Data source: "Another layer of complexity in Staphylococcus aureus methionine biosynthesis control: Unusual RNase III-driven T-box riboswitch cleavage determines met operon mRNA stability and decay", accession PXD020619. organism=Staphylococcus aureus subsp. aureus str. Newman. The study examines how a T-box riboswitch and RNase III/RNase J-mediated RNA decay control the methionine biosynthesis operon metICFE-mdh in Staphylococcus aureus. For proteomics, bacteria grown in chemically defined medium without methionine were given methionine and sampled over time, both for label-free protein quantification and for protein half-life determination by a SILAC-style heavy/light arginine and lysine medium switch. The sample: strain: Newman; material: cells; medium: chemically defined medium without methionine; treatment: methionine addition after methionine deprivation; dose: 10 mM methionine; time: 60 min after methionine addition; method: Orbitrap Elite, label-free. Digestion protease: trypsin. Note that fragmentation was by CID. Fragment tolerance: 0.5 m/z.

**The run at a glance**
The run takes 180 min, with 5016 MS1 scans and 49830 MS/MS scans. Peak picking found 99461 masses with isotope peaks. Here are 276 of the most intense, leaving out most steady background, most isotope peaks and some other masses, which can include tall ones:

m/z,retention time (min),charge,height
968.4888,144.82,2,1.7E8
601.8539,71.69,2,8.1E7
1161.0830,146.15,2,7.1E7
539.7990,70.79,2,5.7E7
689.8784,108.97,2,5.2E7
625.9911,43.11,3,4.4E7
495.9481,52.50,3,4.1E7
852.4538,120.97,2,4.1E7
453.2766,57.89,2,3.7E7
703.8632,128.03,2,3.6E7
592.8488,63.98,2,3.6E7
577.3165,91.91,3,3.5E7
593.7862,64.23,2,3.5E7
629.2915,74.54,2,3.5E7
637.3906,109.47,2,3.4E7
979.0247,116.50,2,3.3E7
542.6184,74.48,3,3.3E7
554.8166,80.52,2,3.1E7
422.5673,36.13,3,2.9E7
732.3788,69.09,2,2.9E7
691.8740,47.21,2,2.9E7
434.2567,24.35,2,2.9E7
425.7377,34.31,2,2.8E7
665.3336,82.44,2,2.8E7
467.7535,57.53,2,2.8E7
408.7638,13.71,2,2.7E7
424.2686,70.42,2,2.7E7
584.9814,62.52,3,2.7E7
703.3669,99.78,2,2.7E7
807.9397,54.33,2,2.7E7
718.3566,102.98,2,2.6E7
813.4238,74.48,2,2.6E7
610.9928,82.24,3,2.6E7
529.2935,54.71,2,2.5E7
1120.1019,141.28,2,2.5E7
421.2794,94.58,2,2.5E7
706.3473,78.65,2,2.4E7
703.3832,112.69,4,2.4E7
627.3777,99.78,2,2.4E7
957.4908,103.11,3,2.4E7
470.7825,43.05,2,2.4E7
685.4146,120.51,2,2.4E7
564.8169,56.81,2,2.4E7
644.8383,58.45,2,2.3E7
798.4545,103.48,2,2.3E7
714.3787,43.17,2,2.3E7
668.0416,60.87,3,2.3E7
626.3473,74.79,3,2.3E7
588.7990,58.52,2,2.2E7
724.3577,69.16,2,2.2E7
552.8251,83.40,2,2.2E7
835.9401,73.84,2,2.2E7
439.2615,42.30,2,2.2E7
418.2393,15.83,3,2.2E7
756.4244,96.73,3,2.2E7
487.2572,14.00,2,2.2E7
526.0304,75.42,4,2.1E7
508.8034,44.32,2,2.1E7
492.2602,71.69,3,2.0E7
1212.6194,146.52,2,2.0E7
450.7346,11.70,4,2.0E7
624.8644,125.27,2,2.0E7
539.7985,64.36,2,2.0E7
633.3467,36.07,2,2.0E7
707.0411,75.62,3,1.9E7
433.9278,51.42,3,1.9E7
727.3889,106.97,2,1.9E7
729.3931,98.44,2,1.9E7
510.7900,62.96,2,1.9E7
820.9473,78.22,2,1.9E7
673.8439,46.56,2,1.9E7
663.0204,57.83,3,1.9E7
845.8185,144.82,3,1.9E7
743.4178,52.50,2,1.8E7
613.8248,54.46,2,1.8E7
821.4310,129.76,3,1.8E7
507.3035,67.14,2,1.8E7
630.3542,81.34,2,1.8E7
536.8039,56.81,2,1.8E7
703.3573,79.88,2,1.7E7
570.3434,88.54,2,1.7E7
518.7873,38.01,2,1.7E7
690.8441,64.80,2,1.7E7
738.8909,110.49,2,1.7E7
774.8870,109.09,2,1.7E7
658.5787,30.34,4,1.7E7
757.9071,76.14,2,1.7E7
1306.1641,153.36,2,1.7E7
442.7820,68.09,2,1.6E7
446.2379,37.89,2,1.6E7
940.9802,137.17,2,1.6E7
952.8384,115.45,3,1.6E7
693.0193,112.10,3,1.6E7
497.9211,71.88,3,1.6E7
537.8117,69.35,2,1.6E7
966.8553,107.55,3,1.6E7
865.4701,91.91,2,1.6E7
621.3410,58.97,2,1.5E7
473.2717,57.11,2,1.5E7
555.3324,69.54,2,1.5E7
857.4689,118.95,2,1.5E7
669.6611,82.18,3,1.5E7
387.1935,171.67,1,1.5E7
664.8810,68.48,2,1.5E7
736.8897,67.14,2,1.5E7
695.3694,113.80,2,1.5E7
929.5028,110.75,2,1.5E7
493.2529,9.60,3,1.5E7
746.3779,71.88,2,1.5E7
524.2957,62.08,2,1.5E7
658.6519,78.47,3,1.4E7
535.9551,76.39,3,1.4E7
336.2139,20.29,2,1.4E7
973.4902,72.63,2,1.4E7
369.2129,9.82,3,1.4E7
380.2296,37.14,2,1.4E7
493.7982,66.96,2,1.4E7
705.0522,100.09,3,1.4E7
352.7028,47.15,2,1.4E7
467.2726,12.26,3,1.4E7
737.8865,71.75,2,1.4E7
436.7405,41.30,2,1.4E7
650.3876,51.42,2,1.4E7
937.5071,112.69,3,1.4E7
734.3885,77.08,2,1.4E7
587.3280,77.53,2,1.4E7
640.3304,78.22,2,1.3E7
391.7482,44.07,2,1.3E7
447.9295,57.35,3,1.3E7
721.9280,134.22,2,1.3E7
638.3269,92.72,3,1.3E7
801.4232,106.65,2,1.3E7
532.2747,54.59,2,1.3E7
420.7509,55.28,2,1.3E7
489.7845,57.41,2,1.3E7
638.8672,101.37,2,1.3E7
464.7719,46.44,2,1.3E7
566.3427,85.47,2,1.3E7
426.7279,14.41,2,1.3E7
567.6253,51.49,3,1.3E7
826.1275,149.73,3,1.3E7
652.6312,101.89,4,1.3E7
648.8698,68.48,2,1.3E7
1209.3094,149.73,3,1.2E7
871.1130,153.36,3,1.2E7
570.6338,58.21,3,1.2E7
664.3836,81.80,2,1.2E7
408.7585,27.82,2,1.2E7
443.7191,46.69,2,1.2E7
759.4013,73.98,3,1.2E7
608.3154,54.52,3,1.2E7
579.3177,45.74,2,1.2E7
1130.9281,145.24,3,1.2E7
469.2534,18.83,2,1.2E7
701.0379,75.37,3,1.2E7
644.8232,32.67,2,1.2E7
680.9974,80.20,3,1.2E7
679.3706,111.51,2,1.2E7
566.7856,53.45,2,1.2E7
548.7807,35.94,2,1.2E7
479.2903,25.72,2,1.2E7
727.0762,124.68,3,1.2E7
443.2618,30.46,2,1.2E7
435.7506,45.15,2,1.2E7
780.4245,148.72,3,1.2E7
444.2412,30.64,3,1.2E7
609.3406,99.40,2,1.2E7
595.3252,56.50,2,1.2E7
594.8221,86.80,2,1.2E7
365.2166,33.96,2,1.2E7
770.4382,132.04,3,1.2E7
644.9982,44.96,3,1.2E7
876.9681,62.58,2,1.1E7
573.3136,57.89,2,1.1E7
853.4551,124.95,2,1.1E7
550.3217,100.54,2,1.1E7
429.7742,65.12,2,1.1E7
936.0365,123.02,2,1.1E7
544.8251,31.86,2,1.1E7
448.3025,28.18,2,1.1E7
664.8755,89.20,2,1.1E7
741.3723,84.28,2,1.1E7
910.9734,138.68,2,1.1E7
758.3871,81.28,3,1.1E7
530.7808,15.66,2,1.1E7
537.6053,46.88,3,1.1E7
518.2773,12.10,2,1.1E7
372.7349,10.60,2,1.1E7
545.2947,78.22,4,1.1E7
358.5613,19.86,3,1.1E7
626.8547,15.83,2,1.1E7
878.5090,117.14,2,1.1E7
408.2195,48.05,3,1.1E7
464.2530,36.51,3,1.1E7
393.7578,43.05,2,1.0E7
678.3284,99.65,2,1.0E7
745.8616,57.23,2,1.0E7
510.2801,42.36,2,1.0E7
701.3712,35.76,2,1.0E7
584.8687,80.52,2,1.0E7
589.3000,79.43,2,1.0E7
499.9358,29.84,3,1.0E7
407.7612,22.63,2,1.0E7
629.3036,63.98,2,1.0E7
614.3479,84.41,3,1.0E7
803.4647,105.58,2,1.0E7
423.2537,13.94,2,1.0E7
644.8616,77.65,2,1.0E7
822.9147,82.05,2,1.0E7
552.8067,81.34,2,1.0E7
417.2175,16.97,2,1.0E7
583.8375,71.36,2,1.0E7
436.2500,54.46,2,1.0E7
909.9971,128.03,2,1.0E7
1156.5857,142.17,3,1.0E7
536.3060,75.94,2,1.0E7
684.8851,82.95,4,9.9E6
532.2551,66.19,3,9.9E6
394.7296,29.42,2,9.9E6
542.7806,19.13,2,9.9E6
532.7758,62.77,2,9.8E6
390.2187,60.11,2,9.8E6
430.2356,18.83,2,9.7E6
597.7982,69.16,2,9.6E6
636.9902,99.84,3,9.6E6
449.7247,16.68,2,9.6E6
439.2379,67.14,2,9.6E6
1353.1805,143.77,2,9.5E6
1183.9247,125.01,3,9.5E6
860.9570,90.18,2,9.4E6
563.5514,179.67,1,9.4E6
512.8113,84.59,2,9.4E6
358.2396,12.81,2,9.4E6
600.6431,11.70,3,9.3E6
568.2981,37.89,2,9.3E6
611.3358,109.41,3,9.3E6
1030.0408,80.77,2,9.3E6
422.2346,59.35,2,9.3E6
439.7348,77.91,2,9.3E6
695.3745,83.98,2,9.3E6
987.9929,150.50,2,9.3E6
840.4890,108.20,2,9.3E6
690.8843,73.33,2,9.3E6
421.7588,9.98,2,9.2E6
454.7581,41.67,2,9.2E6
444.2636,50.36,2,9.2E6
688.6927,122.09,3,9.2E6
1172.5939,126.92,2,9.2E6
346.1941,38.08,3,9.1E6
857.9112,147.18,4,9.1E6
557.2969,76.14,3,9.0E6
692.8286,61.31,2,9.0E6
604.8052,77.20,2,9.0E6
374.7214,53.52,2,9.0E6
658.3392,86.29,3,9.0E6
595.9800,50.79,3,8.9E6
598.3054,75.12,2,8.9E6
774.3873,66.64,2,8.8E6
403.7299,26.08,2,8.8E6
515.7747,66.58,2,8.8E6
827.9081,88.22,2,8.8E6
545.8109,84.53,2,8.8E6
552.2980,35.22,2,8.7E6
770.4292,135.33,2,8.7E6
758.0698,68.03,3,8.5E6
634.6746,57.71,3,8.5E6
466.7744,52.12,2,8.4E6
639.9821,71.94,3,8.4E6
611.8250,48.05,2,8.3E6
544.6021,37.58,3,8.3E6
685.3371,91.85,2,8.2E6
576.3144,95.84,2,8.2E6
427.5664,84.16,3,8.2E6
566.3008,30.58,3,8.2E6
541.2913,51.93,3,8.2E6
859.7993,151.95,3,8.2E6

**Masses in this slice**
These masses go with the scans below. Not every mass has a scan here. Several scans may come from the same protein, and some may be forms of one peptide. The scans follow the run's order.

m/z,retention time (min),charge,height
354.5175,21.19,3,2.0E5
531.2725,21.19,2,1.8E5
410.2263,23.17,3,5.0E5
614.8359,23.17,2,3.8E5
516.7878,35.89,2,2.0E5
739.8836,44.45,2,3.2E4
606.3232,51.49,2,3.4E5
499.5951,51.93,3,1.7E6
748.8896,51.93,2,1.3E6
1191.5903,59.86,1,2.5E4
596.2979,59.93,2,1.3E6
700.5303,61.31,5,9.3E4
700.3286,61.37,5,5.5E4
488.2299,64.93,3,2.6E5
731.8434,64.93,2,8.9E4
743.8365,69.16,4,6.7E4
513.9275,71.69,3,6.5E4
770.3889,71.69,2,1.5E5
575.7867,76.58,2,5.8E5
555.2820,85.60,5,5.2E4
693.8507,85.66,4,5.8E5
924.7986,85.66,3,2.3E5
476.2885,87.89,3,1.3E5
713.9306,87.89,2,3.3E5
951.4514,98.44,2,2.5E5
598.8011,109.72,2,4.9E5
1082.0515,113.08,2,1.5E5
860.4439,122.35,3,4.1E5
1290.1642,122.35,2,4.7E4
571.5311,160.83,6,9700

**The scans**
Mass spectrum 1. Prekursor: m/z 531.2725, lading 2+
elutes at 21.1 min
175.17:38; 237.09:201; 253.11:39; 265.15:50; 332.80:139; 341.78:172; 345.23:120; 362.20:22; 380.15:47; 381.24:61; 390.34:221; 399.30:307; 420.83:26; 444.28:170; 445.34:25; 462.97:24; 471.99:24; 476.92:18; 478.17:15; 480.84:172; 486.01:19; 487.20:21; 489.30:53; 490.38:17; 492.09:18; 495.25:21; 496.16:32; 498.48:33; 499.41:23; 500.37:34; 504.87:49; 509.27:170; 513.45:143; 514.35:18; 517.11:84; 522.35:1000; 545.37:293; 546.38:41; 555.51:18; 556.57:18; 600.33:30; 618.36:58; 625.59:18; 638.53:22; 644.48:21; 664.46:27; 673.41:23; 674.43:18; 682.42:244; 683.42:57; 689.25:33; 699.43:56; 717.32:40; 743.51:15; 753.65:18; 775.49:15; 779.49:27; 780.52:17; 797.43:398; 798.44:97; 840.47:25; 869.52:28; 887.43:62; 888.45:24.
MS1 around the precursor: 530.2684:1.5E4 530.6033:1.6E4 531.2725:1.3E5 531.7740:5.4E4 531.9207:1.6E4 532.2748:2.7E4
Peak annotations:
175.17 → y1
237.09 → a2
265.15 → b2
332.80 → y6-H2O(2+)
341.78 → y6(2+)
345.23 → y3
362.20 → b3-H2O
380.15 → b3
390.34 → y7-H2O(2+)
399.30 → y7(2+)
444.28 → y4
445.34 → y4 iso1
480.84 → y8(2+)
517.11 → b4
522.35 → precursor-H2O(2+)
545.37 → y5
546.38 → y5 iso1
600.33 → b5-H2O
618.36 → b5
664.46 → y6-H2O
682.42 → y6
683.42 → y6 iso1
717.32 → b6
779.49 → y7-H2O
780.52 → y7-H2O iso1
797.43 → y7
798.44 → y7 iso1
869.52 → b8-H2O
887.43 → b8
888.45 → b8 iso1
Top candidate: TYDHTVGIR - 99%
Protein: GMP synthase [glutamine-hydrolyzing] (guaA, A6QE71)

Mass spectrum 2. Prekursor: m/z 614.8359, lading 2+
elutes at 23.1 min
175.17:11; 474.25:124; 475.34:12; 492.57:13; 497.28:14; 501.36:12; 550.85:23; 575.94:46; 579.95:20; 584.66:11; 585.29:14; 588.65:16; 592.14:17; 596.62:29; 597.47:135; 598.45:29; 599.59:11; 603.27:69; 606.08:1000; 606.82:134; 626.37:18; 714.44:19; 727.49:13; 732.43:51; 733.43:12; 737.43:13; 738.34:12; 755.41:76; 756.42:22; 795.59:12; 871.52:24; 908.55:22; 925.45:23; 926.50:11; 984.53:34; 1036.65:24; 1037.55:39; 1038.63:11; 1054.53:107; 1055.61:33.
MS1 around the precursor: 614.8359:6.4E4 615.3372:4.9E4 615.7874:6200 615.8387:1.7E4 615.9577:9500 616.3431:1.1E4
Peak annotations:
474.25 → y4
475.34 → y4 iso1
550.85 → y9(2+)
603.27 → y5
606.08 → precursor-H2O(2+)
626.37 → b5
732.43 → y6
733.43 → y6 iso1
737.43 → b6-H2O
755.41 → b6
756.42 → b6 iso1
871.52 → y7-NH3
908.55 → b8-NH3
925.45 → b8
926.50 → b8 iso1
984.53 → y8-NH3
1036.65 → b9-H2O
1037.55 → b9-NH3
1038.63 → b9-NH3 iso1
1054.53 → b9
1055.61 → b9 iso1
Top candidate: QVIREEGLER - 99%
Protein: GMP synthase [glutamine-hydrolyzing] (guaA, A6QE71)

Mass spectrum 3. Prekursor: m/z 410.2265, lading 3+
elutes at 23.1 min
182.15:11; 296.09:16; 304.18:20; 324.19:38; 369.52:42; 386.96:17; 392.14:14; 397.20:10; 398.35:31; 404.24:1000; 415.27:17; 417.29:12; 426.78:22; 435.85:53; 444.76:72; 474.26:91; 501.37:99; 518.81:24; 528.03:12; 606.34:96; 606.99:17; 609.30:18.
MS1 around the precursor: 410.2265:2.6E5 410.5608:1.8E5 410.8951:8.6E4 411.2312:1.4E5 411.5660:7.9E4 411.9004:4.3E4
Peak annotations:
324.19 → b3-NH3
404.24 → precursor-H2O(3+)
435.85 → y7-H2O(2+)
444.76 → y7(2+)
474.26 → y4
501.37 → y8(2+)
518.81 → b9-H2O(2+)
Top candidate: QVIREEGLER - 99%
Protein: GMP synthase [glutamine-hydrolyzing] (guaA, A6QE71)

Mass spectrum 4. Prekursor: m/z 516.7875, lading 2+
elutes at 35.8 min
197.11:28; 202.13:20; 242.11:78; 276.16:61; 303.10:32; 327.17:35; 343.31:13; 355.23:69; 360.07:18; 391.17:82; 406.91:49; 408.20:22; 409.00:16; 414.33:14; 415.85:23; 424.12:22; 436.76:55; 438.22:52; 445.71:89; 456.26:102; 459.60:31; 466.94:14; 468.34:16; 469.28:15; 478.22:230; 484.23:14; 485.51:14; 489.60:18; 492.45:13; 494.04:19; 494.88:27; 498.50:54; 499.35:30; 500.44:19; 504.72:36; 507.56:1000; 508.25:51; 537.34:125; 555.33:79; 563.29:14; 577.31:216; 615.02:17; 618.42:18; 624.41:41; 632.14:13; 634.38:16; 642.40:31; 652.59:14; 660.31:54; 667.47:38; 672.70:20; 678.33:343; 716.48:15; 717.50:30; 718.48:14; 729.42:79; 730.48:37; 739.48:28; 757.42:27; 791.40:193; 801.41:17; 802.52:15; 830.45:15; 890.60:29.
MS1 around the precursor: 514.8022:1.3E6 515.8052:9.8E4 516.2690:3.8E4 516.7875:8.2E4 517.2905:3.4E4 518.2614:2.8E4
Peak annotations:
242.11 → b3
276.16 → y2
327.17 → a4
355.23 → b4
391.17 → y3
438.22 → b5-H2O
445.71 → y8(2+)
456.26 → b5
478.22 → y4
507.56 → precursor-H2O(2+)
537.34 → b6-H2O
555.33 → b6
577.31 → y5
624.41 → b7-H2O
642.40 → b7
660.31 → y6-H2O
678.33 → y6
729.42 → a8
739.48 → b8-H2O
757.42 → b8
791.40 → y7
890.60 → y8
Top candidate: AAVLTVSDTR - 99%
Protein: Molybdenum cofactor biosynthesis protein B (moaB, P65406)

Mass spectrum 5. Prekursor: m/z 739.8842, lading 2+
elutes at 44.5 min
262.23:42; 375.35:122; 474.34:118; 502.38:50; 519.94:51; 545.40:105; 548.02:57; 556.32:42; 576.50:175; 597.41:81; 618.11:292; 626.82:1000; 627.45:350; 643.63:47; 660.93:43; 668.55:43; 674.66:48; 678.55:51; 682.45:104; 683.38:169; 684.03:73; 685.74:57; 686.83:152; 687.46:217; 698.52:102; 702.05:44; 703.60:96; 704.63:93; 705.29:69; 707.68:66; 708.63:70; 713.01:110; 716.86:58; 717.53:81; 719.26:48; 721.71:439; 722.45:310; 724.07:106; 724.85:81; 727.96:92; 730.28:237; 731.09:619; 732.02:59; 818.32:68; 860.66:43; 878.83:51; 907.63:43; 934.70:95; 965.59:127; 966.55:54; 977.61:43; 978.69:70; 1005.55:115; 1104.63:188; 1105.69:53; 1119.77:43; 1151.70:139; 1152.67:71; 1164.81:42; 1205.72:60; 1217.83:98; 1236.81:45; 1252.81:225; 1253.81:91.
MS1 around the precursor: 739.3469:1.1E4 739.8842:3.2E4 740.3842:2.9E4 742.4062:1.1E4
Peak annotations:
262.23 → y2
375.35 → y3
474.34 → y4
545.40 → y5
548.02 → y10(2+)
576.50 → y11(2+)
618.11 → y12-H2O(2+)
626.82 → y12(2+)
668.55 → b7
682.45 → y6
683.38 → y13(2+)
731.09 → precursor-H2O(2+)
965.59 → y9
966.55 → y9 iso1
977.61 → a10
1005.55 → b10
1104.63 → b11
1105.69 → b11 iso1
1151.70 → y11
1152.67 → y11 iso1
1217.83 → b12
1252.81 → y12
1253.81 → y12 iso1
Top candidate: LLTGED[Dehydrated]GEHAVLSR - 40%; or LLTGEDGE[Dehydrated]HAVLSR - 35%; or LLTGE[Dehydrated]DGEHAVLSR - 10%
Protein: UPF0355 protein SAV0387 (SAV0387, Q99WJ2)

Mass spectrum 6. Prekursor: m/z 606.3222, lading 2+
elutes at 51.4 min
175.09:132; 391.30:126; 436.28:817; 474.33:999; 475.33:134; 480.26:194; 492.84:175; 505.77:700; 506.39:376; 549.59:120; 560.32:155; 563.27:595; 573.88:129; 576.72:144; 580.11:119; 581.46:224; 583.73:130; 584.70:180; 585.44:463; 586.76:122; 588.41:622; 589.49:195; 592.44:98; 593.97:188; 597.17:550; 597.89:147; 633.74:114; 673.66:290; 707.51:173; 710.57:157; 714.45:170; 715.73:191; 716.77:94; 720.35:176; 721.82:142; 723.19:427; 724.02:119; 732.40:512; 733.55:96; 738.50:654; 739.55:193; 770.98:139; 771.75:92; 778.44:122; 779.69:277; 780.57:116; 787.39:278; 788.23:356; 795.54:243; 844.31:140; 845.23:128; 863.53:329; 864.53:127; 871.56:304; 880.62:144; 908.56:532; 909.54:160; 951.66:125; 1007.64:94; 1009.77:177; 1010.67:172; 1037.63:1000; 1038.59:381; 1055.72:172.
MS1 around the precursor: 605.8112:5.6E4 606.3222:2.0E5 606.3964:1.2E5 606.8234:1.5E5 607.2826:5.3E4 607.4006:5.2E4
Relative to scan 2, the neutral mass is about 17.03 Da lighter. The peaks in common include that scan's y4 and y6. Shifted by that mass: scan 2's b6 to 738.50, b8 to 908.56, b9 to 1037.63.
Peak annotations:
175.09 → y1
474.33 → y4
475.33 → y4 iso1
480.26 → b4
592.44 → b5-NH3
597.17 → precursor-H2O(2+)
714.45 → y6-H2O
720.35 → b6-H2O
732.40 → y6
733.55 → y6 iso1
738.50 → b6
739.55 → b6 iso1
778.44 → b7-NH3
795.54 → b7
908.56 → b8
909.54 → b8 iso1
1037.63 → b9
1038.59 → b9 iso1
Top candidate: [Gln->pyro-Glu]-QVIREEGLER - 98%
Protein: GMP synthase [glutamine-hydrolyzing] (guaA, A6QE71)

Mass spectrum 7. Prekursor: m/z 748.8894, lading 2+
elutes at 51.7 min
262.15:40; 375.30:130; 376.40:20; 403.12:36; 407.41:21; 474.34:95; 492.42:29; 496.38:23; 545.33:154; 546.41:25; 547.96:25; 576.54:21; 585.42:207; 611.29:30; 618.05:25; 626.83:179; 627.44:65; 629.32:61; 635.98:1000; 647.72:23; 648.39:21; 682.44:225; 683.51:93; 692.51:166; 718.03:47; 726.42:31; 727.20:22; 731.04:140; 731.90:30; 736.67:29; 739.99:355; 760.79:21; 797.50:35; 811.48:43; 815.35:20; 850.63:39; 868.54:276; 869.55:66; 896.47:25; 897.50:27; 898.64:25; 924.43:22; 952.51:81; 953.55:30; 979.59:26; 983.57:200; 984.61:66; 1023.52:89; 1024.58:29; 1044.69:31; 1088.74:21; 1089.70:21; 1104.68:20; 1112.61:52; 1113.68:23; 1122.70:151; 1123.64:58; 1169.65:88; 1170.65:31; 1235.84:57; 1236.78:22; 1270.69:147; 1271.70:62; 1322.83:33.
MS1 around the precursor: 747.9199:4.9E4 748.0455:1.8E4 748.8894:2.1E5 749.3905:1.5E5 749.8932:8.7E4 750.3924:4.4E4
Peak annotations:
262.15 → y2
375.30 → y3
376.40 → y3 iso1
474.34 → y4
492.42 → y9(2+)
496.38 → b5-H2O
545.33 → y5
546.41 → y5 iso1
585.42 → y11(2+)
611.29 → b6-H2O
626.83 → y12-H2O(2+)
629.32 → b6
635.98 → y12(2+)
682.44 → y6
683.51 → y6 iso1
692.51 → y13(2+)
739.99 → precursor-H2O(2+)
797.50 → b8-H2O
811.48 → y7
815.35 → b8
868.54 → y8
869.55 → y8 iso1
952.51 → b9
953.55 → b9 iso1
983.57 → y9
984.61 → y9 iso1
1023.52 → b10
1024.58 → b10 iso1
1104.68 → b11-H2O
1112.61 → y10
1113.68 → y10 iso1
1122.70 → b11
1123.64 → b11 iso1
1169.65 → y11
1170.65 → y11 iso1
1235.84 → b12
1236.78 → b12 iso1
1270.69 → y12
1271.70 → y12 iso1
1322.83 → b13
Top candidate: LLTGEDGEHAVLSR - 99%
Protein: UPF0355 protein SAV0387 (SAV0387, Q99WJ2)

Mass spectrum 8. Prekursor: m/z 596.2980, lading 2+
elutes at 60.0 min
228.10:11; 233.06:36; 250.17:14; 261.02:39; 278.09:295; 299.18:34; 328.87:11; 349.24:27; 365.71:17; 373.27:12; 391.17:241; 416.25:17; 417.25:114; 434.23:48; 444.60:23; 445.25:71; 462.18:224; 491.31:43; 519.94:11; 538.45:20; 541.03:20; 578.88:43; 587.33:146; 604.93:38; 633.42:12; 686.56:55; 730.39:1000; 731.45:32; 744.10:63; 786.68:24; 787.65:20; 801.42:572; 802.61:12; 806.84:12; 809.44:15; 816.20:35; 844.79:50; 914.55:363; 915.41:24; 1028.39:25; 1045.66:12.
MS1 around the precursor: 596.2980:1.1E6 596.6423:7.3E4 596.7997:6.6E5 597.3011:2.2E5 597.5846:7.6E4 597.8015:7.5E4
Peak annotations:
261.02 → b2-NH3
278.09 → b2
391.17 → b3
434.23 → a4
445.25 → b4-NH3
462.18 → b4
587.33 → precursor-H2O(2+)
730.39 → y6
731.45 → y6 iso1
801.42 → y7
802.61 → y7 iso1
914.55 → y8
915.41 → y8 iso1
1028.39 → b9-NH3
Top candidate: YNLAPDELEK - 99%
Protein: UPF0355 protein SAV0387 (SAV0387, Q99WJ2)

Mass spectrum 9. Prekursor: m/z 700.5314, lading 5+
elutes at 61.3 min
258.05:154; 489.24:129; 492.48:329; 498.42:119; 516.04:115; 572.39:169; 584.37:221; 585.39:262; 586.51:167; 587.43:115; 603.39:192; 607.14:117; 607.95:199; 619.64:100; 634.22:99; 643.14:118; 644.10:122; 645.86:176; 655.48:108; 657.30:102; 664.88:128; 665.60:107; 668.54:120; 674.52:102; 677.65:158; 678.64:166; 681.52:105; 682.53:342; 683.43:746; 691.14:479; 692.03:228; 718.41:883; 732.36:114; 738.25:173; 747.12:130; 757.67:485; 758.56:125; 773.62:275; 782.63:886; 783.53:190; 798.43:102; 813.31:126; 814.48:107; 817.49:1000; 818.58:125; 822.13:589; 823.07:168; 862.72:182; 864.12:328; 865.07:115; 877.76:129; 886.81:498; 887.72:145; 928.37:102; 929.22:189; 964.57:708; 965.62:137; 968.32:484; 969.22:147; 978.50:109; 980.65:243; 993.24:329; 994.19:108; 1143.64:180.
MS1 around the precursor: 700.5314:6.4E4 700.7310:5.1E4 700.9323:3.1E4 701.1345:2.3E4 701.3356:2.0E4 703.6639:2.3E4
Peak annotations:
683.43 → b6
747.12 → b13(2+)
757.67 → y14(2+)
782.63 → b14(2+)
817.49 → y22(3+)
822.13 → y15(2+)
864.12 → b15(2+)
886.81 → y16(2+)
928.37 → b16(2+) or b24(3+)
968.32 → y17(2+)
993.24 → b17(2+)
Top candidate: DKSSHQEVHENNSAYEEIDITHFAEASKGPK as its M+1 isotope - 85%
Protein: a variant or close relative of UPF0355 protein SAV0387 (SAV0387, Q99WJ2)

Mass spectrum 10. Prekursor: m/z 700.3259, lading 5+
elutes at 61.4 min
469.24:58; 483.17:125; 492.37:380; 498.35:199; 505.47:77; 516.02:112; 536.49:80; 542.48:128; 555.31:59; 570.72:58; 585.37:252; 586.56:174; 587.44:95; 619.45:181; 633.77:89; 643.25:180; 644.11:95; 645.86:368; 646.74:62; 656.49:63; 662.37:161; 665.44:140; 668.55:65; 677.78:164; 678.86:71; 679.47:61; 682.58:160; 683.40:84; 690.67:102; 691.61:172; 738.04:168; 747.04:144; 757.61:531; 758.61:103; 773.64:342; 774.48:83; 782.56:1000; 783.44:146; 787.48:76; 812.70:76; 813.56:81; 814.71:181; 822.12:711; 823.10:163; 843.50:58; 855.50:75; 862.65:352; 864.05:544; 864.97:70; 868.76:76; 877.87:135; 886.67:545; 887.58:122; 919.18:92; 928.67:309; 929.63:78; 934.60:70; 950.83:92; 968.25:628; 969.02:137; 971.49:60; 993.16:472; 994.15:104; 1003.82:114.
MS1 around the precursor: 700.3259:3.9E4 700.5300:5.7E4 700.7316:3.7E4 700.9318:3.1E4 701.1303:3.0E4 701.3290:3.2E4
Peak annotations:
498.35 → y5-H2O
536.49 → y10(2+)
555.31 → b5
645.86 → y17(3+)
747.04 → b13(2+)
757.61 → y14(2+)
782.56 → b14(2+)
787.48 → y8
822.12 → y15(2+)
864.05 → b15(2+)
886.67 → y16(2+)
928.67 → b16(2+)
934.60 → y9
968.25 → y17(2+)
993.16 → b17(2+)
1003.82 → y18(2+)
Top candidate: DKSSHQEVHENNSAYEEIDITHFAEASKGPK - 90%
Protein: a variant or close relative of UPF0355 protein SAV0387 (SAV0387, Q99WJ2)

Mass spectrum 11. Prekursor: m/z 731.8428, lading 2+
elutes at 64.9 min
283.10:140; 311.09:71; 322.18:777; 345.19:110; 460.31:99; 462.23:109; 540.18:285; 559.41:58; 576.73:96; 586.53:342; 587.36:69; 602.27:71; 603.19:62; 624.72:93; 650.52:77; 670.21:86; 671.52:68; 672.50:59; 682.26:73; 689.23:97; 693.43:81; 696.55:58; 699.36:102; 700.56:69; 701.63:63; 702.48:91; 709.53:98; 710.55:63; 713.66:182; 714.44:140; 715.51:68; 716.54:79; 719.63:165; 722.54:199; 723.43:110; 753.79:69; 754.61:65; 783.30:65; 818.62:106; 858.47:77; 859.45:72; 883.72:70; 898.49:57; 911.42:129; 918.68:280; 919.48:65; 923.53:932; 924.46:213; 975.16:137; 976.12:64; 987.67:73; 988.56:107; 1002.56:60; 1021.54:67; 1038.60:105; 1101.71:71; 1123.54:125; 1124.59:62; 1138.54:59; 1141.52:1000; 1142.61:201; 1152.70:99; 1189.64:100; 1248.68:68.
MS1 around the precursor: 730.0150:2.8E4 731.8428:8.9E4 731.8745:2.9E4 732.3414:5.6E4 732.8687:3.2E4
Peak annotations:
283.10 → a2
311.09 → b2
322.18 → y2
462.23 → y7(2+)
540.18 → b4
576.73 → y9(2+)
650.52 → y10(2+)
898.49 → b7
923.53 → y7
924.46 → y7 iso1
1021.54 → y8-NH3
1038.60 → y8
1123.54 → b9-H2O
1141.52 → b9
1142.61 → b9 iso1
1152.70 → y9
Top candidate: YFNDPNFKDFR - 99%
Protein: phosphoglycerate mutase (2,3-diphosphoglycerate-dependent) (NWMN_0367, A0A0H3K6X8)

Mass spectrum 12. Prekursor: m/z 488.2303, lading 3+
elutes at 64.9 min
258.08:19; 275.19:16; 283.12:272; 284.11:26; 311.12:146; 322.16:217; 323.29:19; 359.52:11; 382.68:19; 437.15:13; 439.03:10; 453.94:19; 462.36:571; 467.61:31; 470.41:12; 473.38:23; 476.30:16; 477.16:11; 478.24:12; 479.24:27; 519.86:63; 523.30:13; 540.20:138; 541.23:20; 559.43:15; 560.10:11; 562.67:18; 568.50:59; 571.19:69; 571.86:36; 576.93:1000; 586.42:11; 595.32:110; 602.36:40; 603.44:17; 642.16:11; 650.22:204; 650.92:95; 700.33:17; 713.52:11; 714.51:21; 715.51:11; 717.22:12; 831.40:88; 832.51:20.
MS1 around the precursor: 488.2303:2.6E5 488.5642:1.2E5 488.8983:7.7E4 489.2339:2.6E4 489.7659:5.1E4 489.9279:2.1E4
Same neutral mass as scan 11, at another charge and at about the same time. Recurring here: that scan's b2, b4, y2, y7(2+), y9(2+) and y10(2+).
Peak annotations:
283.12 → a2 or y4(2+)
311.12 → b2
322.16 → y2
462.36 → y7(2+)
519.86 → y8(2+)
540.20 → b4
541.23 → b4 iso1
571.19 → b9(2+)
576.93 → y9(2+)
650.22 → y10(2+)
Top candidate: YFNDPNFKDFR - 99%
Protein: phosphoglycerate mutase (2,3-diphosphoglycerate-dependent) (NWMN_0367, A0A0H3K6X8)

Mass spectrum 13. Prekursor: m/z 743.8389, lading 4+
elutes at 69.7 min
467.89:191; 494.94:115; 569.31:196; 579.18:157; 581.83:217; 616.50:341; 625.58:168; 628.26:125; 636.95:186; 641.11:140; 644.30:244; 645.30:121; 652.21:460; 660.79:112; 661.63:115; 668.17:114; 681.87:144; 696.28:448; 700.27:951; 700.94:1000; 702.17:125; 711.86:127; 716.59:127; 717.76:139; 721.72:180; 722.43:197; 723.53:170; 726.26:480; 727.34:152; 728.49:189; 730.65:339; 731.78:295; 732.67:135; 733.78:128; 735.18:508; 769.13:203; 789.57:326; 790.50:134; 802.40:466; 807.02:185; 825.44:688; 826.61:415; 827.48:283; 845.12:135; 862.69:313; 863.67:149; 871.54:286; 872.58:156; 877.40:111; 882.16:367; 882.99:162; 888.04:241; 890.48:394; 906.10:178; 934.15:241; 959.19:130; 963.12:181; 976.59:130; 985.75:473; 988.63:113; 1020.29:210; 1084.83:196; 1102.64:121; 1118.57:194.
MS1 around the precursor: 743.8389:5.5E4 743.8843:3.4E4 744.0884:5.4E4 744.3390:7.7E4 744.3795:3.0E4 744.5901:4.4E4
Peak annotations:
467.89 → b8(2+)
569.31 → b5
581.83 → b10(2+)
652.21 → y6
660.79 → b12(2+)
668.17 → b6
789.57 → y7
790.50 → y7 iso1
802.40 → y21(3+)
807.02 → b14(2+)
862.69 → y15(2+)
871.54 → b15(2+)
890.48 → y8
906.10 → y16(2+)
963.12 → y17(2+)
985.75 → b17(2+)
1118.57 → y10
Top candidate: SSHQEVHENNSAYEEIDITHFAEASK - 99%
Protein: a variant or close relative of UPF0355 protein SAV0387 (SAV0387, Q99WJ2)

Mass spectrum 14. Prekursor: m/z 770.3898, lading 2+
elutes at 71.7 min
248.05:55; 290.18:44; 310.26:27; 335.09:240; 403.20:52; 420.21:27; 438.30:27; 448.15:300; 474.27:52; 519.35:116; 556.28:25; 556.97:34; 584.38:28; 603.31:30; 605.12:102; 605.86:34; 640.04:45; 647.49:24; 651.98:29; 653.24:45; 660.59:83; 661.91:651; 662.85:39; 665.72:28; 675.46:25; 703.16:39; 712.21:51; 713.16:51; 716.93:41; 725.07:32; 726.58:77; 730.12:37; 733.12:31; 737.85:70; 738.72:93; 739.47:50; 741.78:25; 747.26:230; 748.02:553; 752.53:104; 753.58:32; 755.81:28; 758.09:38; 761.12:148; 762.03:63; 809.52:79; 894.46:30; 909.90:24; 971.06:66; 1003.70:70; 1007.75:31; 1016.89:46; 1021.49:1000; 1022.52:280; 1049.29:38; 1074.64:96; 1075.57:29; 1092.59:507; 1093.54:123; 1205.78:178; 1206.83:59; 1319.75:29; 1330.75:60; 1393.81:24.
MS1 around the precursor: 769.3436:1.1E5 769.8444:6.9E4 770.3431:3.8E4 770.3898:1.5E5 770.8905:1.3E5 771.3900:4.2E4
Peak annotations:
310.26 → y2
335.09 → b2
438.30 → y3
448.15 → b3
519.35 → b4
603.31 → y10(2+)
660.59 → y11(2+)
761.12 → precursor-H2O(2+)
809.52 → y6
1021.49 → y8
1022.52 → y8 iso1
1074.64 → y9-H2O or a9
1092.59 → y9
1093.54 → y9 iso1
1205.78 → y10
1206.83 → y10 iso1
1319.75 → y11
1393.81 → b11
Top candidate: [Carbamidomethyl]-YNLAPDELEKYK - 90%
Protein: UPF0355 protein SAV0387 (SAV0387, Q99WJ2)

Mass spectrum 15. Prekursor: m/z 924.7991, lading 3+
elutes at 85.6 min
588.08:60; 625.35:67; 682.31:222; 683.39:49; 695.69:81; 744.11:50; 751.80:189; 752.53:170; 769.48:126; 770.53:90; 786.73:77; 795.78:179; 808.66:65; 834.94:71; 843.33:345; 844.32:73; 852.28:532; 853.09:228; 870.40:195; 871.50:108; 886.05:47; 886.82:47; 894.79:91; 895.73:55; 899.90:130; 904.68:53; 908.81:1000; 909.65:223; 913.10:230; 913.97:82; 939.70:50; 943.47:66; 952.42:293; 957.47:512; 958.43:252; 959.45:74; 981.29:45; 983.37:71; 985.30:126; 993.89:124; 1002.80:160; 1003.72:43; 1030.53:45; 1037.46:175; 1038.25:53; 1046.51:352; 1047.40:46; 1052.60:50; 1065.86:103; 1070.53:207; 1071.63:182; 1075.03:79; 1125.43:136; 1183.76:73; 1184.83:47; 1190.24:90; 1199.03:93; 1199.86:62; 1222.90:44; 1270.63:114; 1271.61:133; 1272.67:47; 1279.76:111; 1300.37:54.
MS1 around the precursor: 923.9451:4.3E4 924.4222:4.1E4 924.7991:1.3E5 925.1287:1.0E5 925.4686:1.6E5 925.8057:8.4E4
Peak annotations:
625.35 → y5
682.31 → y6
695.69 → b12(2+)
751.80 → b13(2+)
769.48 → y7
852.28 → b15(2+)
870.40 → y8
871.50 → y8 iso1
908.81 → b16(2+)
957.47 → y9
958.43 → y9 iso1
1002.80 → b18(2+)
1046.51 → b19(2+)
1052.60 → y10-H2O
1070.53 → y10
1125.43 → b21(2+)
1183.76 → y11
1184.83 → y11 iso1
1270.63 → y12
Top candidate: SKLHLNDLHDSEISLISTSGTFSDR - 99%
Protein: UPF0355 protein SAV0387 (SAV0387, Q99WJ2)

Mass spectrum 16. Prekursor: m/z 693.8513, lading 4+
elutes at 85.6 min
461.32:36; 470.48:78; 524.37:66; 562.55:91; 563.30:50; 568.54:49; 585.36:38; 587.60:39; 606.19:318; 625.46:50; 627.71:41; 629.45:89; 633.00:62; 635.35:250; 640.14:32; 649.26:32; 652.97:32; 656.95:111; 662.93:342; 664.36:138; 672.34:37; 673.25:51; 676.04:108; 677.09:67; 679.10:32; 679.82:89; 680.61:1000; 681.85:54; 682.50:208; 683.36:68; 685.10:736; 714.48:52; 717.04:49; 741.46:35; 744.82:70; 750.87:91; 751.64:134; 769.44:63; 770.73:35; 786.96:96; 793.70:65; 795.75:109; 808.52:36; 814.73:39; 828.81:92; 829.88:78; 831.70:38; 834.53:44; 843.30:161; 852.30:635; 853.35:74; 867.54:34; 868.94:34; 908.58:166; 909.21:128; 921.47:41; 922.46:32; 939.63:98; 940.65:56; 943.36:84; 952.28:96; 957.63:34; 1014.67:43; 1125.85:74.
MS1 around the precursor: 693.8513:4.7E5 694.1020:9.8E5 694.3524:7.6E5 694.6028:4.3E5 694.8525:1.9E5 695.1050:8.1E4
The same neutral mass as scan 15, in a different charge state and at about the same time. Recurring here: that scan's b15(2+), b16(2+), y6 and y7.
Peak annotations:
524.37 → y4
606.19 → b16(3+)
635.35 → b17(3+)
664.36 → y6-H2O
682.50 → y6
683.36 → y6 iso1
769.44 → y7
795.75 → b14(2+)
808.52 → b7
828.81 → b23(3+)
852.30 → b15(2+)
908.58 → b16(2+)
921.47 → b8
952.28 → b17(2+)
Top candidate: SKLHLNDLHDSEISLISTSGTFSDR - 99%
Protein: UPF0355 protein SAV0387 (SAV0387, Q99WJ2)

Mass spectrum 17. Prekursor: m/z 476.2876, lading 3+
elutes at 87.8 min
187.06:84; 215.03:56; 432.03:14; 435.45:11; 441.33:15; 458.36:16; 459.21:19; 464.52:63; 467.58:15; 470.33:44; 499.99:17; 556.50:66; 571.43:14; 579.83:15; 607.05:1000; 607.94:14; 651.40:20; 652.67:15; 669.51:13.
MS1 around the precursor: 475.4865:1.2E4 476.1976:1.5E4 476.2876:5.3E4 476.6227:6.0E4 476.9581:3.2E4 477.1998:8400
Peak annotations:
187.06 → a2
215.03 → b2
470.33 → precursor-H2O(3+)
556.50 → y10(2+)
607.05 → y11(2+)
Top candidate: DVTIEAVKPLLTK - 90%
Protein: Molybdenum cofactor biosynthesis protein B (moaB, P65406)

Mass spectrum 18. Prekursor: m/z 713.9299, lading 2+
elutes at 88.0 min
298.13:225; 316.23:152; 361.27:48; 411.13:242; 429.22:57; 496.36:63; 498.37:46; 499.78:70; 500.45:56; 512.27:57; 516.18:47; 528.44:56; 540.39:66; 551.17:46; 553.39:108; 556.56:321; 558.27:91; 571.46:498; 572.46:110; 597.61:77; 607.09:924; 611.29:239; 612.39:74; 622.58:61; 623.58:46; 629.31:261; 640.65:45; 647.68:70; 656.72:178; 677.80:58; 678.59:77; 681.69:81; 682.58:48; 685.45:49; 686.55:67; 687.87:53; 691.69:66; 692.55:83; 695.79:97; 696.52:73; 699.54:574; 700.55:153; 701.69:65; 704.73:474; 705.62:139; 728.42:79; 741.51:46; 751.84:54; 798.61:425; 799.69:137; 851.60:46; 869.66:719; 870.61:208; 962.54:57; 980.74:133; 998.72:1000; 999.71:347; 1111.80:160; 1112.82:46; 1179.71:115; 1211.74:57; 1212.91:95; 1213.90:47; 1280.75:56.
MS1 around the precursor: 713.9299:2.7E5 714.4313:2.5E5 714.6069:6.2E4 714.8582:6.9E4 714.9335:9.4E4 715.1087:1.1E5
Peak annotations:
298.13 → b3-H2O
316.23 → b3
361.27 → y3
429.22 → b4
540.39 → b5-H2O
553.39 → y5-H2O
556.56 → y10(2+)
558.27 → b5
571.46 → y5
572.46 → y5 iso1
607.09 → y11(2+)
611.29 → b6-H2O
629.31 → b6
656.72 → y12(2+)
699.54 → y6
700.55 → y6 iso1
704.73 → precursor-H2O(2+)
728.42 → b7
798.61 → y7
799.69 → y7 iso1
851.60 → y8-H2O
869.66 → y8
870.61 → y8 iso1
980.74 → y9-H2O
998.72 → y9
999.71 → y9 iso1
1111.80 → y10
1112.82 → y10 iso1
1179.71 → b11
1212.91 → y11
1213.90 → y11 iso1
1280.75 → b12
Top candidate: DVTIEAVKPLLTK - 99%
Protein: Molybdenum cofactor biosynthesis protein B (moaB, P65406)

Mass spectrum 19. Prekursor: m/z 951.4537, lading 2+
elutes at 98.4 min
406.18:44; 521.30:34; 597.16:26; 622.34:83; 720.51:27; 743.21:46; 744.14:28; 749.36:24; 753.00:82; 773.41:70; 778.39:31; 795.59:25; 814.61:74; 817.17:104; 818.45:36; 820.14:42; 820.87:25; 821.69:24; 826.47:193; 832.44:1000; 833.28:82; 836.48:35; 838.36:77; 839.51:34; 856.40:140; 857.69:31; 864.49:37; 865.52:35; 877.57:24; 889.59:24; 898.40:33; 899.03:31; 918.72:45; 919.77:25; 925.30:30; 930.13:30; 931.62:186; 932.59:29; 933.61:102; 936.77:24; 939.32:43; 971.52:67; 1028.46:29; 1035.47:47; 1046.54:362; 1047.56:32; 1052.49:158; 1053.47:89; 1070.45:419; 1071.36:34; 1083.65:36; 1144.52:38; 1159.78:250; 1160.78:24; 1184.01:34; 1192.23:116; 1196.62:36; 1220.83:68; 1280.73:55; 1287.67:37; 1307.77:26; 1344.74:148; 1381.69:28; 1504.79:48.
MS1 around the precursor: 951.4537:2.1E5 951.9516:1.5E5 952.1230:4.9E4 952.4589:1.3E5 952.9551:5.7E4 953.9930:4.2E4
Peak annotations:
406.18 → y4
521.30 → y5
597.16 → b5-H2O
622.34 → y6
743.21 → b6
744.14 → b6 iso1
753.00 → y14(2+)
826.47 → y15(2+)
832.44 → y8
833.28 → y8 iso1
838.36 → b7-H2O
856.40 → b7
931.62 → y9
932.59 → y9 iso1
971.52 → b8
1028.46 → y10-H2O
1046.54 → y10
1047.56 → y10 iso1
1052.49 → b9-H2O
1070.45 → b9
1071.36 → b9 iso1
1159.78 → y11
1160.78 → y11 iso1
1280.73 → b11
1287.67 → y12
1344.74 → y13
1381.69 → b12
1504.79 → y14
Top candidate: SYFC[Carbamidomethyl]GQLDVPLTDTGTK - 99%
Protein: phosphoglycerate mutase (2,3-diphosphoglycerate-dependent) (NWMN_0367, A0A0H3K6X8)

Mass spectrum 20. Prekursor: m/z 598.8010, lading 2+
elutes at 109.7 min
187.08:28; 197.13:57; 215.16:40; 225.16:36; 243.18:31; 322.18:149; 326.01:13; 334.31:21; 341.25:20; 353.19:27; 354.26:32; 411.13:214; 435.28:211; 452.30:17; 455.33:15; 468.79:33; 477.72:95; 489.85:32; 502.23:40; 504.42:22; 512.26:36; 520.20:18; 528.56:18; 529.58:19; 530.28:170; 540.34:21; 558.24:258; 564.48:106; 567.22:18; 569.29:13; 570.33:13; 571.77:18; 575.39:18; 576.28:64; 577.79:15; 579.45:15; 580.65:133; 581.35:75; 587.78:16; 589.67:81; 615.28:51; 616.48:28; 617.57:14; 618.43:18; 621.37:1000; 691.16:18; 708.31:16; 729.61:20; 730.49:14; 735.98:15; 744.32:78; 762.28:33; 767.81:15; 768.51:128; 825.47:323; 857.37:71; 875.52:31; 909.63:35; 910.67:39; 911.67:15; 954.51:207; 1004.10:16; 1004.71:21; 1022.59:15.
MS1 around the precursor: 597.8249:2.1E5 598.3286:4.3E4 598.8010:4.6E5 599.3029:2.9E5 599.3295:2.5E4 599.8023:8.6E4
Peak annotations:
215.16 → a2
225.16 → b2-H2O
243.18 → b2
322.18 → y2
354.26 → b3-H2O
411.13 → b4-H2O
435.28 → y3
468.79 → y8-H2O(2+)
477.72 → y8(2+)
558.24 → b5-H2O
564.48 → y4
576.28 → b5
589.67 → precursor-H2O(2+)
615.28 → b6-H2O
621.37 → y5
744.32 → b7-H2O
762.28 → b7
768.51 → y6
825.47 → y7
857.37 → b8-H2O
875.52 → b8
954.51 → y8
Top candidate: EIEGFGELFR - 95%
Protein: Molybdenum cofactor biosynthesis protein B (moaB, P65406)

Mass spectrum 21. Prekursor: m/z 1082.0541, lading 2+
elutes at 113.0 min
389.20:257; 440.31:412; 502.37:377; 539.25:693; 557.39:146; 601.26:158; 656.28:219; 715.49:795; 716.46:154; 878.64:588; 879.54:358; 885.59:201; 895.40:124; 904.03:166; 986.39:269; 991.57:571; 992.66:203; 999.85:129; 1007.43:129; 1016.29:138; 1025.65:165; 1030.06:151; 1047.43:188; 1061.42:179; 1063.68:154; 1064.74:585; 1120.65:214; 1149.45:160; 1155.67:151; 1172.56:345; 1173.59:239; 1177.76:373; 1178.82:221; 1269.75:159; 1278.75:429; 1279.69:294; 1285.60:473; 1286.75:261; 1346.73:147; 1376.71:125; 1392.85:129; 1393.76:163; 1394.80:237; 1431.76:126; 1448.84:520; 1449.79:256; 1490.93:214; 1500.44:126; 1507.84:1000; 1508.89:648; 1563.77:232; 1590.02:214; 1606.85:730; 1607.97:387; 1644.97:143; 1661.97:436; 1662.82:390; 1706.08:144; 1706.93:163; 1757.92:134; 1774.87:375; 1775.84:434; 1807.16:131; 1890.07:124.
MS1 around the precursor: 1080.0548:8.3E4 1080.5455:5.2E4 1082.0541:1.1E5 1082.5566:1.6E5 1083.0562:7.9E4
Peak annotations:
389.20 → y3
440.31 → b4-H2O
502.37 → y4
539.25 → b5-H2O
557.39 → b5
601.26 → y5
656.28 → b6
715.49 → y6
716.46 → y6 iso1
878.64 → y7
879.54 → y7 iso1
885.59 → b8
904.03 → y16(2+)
986.39 → b9
991.57 → y8
992.66 → y8 iso1
1025.65 → b10-H2O
1120.65 → y9
1155.67 → b11-NH3
1172.56 → b11
1173.59 → b11 iso1
1177.76 → y10
1178.82 → y10 iso1
1278.75 → y11
1279.69 → y11 iso1
1285.60 → b12
1286.75 → b12 iso1
1376.71 → y12-NH3
1393.76 → y12
1431.76 → b13-NH3
1448.84 → b13
1449.79 → b13 iso1
1507.84 → y13
1508.89 → y13 iso1
1606.85 → y14
1607.97 → y14 iso1
1644.97 → b15-NH3
1661.97 → b15
1662.82 → b15 iso1
1706.08 → y15
1706.93 → y15 iso1
1757.92 → b16-NH3
1774.87 → b16
1775.84 → b16 iso1
1807.16 → y16
Top candidate: [Carbamidomethyl]-ADITVVNDTGELYNVINQK - 60%; or AD[Carbamidomethyl]ITVVNDTGELYNVINQK - 10%
Protein: UPF0355 protein SAV0387 (SAV0387, Q99WJ2), if the peptide is right

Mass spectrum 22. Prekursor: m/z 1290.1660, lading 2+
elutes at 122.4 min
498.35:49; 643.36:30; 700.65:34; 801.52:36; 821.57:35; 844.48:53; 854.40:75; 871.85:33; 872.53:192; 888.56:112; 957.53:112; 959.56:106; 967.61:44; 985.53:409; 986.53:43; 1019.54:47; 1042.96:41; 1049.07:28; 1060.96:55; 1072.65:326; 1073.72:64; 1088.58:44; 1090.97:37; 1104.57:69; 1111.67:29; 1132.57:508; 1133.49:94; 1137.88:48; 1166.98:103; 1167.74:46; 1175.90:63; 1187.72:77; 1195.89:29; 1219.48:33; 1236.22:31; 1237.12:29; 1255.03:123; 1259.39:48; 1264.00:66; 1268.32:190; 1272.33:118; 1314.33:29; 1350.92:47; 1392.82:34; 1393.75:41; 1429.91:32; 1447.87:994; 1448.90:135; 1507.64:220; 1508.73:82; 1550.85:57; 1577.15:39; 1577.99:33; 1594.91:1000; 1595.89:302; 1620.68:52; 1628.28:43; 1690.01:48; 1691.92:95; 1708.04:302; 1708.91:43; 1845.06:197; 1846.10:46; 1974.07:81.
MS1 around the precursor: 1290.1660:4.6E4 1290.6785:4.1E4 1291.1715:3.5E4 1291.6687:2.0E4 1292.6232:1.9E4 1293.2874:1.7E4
Peak annotations:
498.35 → y4
700.65 → y6
801.52 → y7
844.48 → a7
854.40 → b7-H2O
872.53 → b7
888.56 → y8
957.53 → a8
959.56 → y9
967.61 → b8-H2O
985.53 → b8
986.53 → b8 iso1
1072.65 → y10
1073.72 → y10 iso1
1104.57 → a9
1111.67 → y19(2+)
1132.57 → b9
1133.49 → b9 iso1
1175.90 → y20(2+)
1187.72 → y11
1350.92 → y12
1392.82 → b11
1429.91 → y13-H2O
1447.87 → y13
1448.90 → y13 iso1
1507.64 → b12
1508.73 → b12 iso1
1594.91 → y14
1595.89 → y14 iso1
1620.68 → b13
1690.01 → y15-H2O
1691.92 → b14
1708.04 → y15
1708.91 → y15 iso1
1845.06 → y16
1846.10 → y16 iso1
1974.07 → y17
Top candidate: TQQTFEHIFPYDIASTTTPLLR - 99%
Protein: phosphoglycerate mutase (2,3-diphosphoglycerate-dependent) (NWMN_0367, A0A0H3K6X8)

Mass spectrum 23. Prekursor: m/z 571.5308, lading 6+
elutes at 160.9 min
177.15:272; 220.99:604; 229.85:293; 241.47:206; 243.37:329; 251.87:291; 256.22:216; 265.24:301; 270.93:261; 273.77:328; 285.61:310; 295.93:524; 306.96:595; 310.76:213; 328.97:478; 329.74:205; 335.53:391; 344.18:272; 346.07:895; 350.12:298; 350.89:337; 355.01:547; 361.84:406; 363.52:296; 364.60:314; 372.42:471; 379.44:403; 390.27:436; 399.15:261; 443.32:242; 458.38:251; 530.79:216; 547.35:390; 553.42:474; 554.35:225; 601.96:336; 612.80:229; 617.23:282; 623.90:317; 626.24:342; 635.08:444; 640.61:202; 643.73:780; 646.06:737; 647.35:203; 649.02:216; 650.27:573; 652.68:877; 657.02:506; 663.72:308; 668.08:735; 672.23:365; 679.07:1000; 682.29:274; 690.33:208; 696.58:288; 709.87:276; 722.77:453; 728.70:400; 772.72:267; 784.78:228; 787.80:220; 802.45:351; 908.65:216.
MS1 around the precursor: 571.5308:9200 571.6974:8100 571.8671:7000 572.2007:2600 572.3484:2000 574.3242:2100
Peak annotations: -
Top candidate: unidentified

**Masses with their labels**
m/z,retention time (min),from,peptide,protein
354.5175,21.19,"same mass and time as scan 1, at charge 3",TYDHTVGIR,guaA
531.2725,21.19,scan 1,TYDHTVGIR,guaA
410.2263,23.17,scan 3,QVIREEGLER,guaA
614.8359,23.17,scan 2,QVIREEGLER,guaA
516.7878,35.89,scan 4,AAVLTVSDTR,moaB
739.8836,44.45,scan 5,LLTGED[Dehydrated]GEHAVLSR (site uncertain),SAV0387
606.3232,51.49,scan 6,[Gln->pyro-Glu]-QVIREEGLER,guaA
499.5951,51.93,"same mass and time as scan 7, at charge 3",LLTGEDGEHAVLSR,SAV0387
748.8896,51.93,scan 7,LLTGEDGEHAVLSR,SAV0387
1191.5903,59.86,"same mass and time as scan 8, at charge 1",YNLAPDELEK,SAV0387
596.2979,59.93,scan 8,YNLAPDELEK,SAV0387
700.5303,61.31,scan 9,DKSSHQEVHENNSAYEEIDITHFAEASKGPK as its M+1 isotope,a variant or close relative of SAV0387
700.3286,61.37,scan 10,DKSSHQEVHENNSAYEEIDITHFAEASKGPK,a variant or close relative of SAV0387
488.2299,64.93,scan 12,YFNDPNFKDFR,"phosphoglycerate mutase (2,3-diphosphoglycerate-dependent) (A0A0H3K6X8)"
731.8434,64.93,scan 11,YFNDPNFKDFR,"phosphoglycerate mutase (2,3-diphosphoglycerate-dependent) (A0A0H3K6X8)"
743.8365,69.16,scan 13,SSHQEVHENNSAYEEIDITHFAEASK,a variant or close relative of SAV0387
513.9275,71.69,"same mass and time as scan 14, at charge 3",[Carbamidomethyl]-YNLAPDELEKYK,SAV0387
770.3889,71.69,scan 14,[Carbamidomethyl]-YNLAPDELEKYK,SAV0387
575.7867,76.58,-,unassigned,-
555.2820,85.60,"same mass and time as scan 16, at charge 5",SKLHLNDLHDSEISLISTSGTFSDR,SAV0387
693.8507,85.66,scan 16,SKLHLNDLHDSEISLISTSGTFSDR,SAV0387
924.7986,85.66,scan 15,SKLHLNDLHDSEISLISTSGTFSDR,SAV0387
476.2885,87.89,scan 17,DVTIEAVKPLLTK,moaB
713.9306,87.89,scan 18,DVTIEAVKPLLTK,moaB
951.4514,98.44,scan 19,SYFC[Carbamidomethyl]GQLDVPLTDTGTK,"phosphoglycerate mutase (2,3-diphosphoglycerate-dependent) (A0A0H3K6X8)"
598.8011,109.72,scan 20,EIEGFGELFR,moaB
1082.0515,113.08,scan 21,[Carbamidomethyl]-ADITVVNDTGELYNVINQK (uncertain),"SAV0387, if the peptide is right"
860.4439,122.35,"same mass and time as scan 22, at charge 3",TQQTFEHIFPYDIASTTTPLLR,"phosphoglycerate mutase (2,3-diphosphoglycerate-dependent) (A0A0H3K6X8)"
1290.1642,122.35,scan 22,TQQTFEHIFPYDIASTTTPLLR,"phosphoglycerate mutase (2,3-diphosphoglycerate-dependent) (A0A0H3K6X8)"
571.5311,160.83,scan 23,unassigned,-

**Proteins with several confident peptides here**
- Scans 1, 2, 3 and 6: 2 peptides of GMP synthase [glutamine-hydrolyzing] (guaA, A6QE71). These scans cover residues 421-430 and 453-461 of its 513 residues.
- Scans 4, 17, 18 and 20: 3 peptides of Molybdenum cofactor biosynthesis protein B (moaB, P65406). These scans cover residues 15-24 and 88-110 of its 168 residues.
- Scans 5, 7, 8, 9, 10, 13, 14, 15 and 16: 6 peptides of UPF0355 protein SAV0387 (SAV0387, Q99WJ2) or of its close relatives. Scan 21 may belong here too.
- Scans 11, 12, 19 and 22: 3 peptides of phosphoglycerate mutase (2,3-diphosphoglycerate-dependent) (NWMN_0367, A0A0H3K6X8). These scans cover residues 22-38, 63-84 and 108-118 of its 193 residues.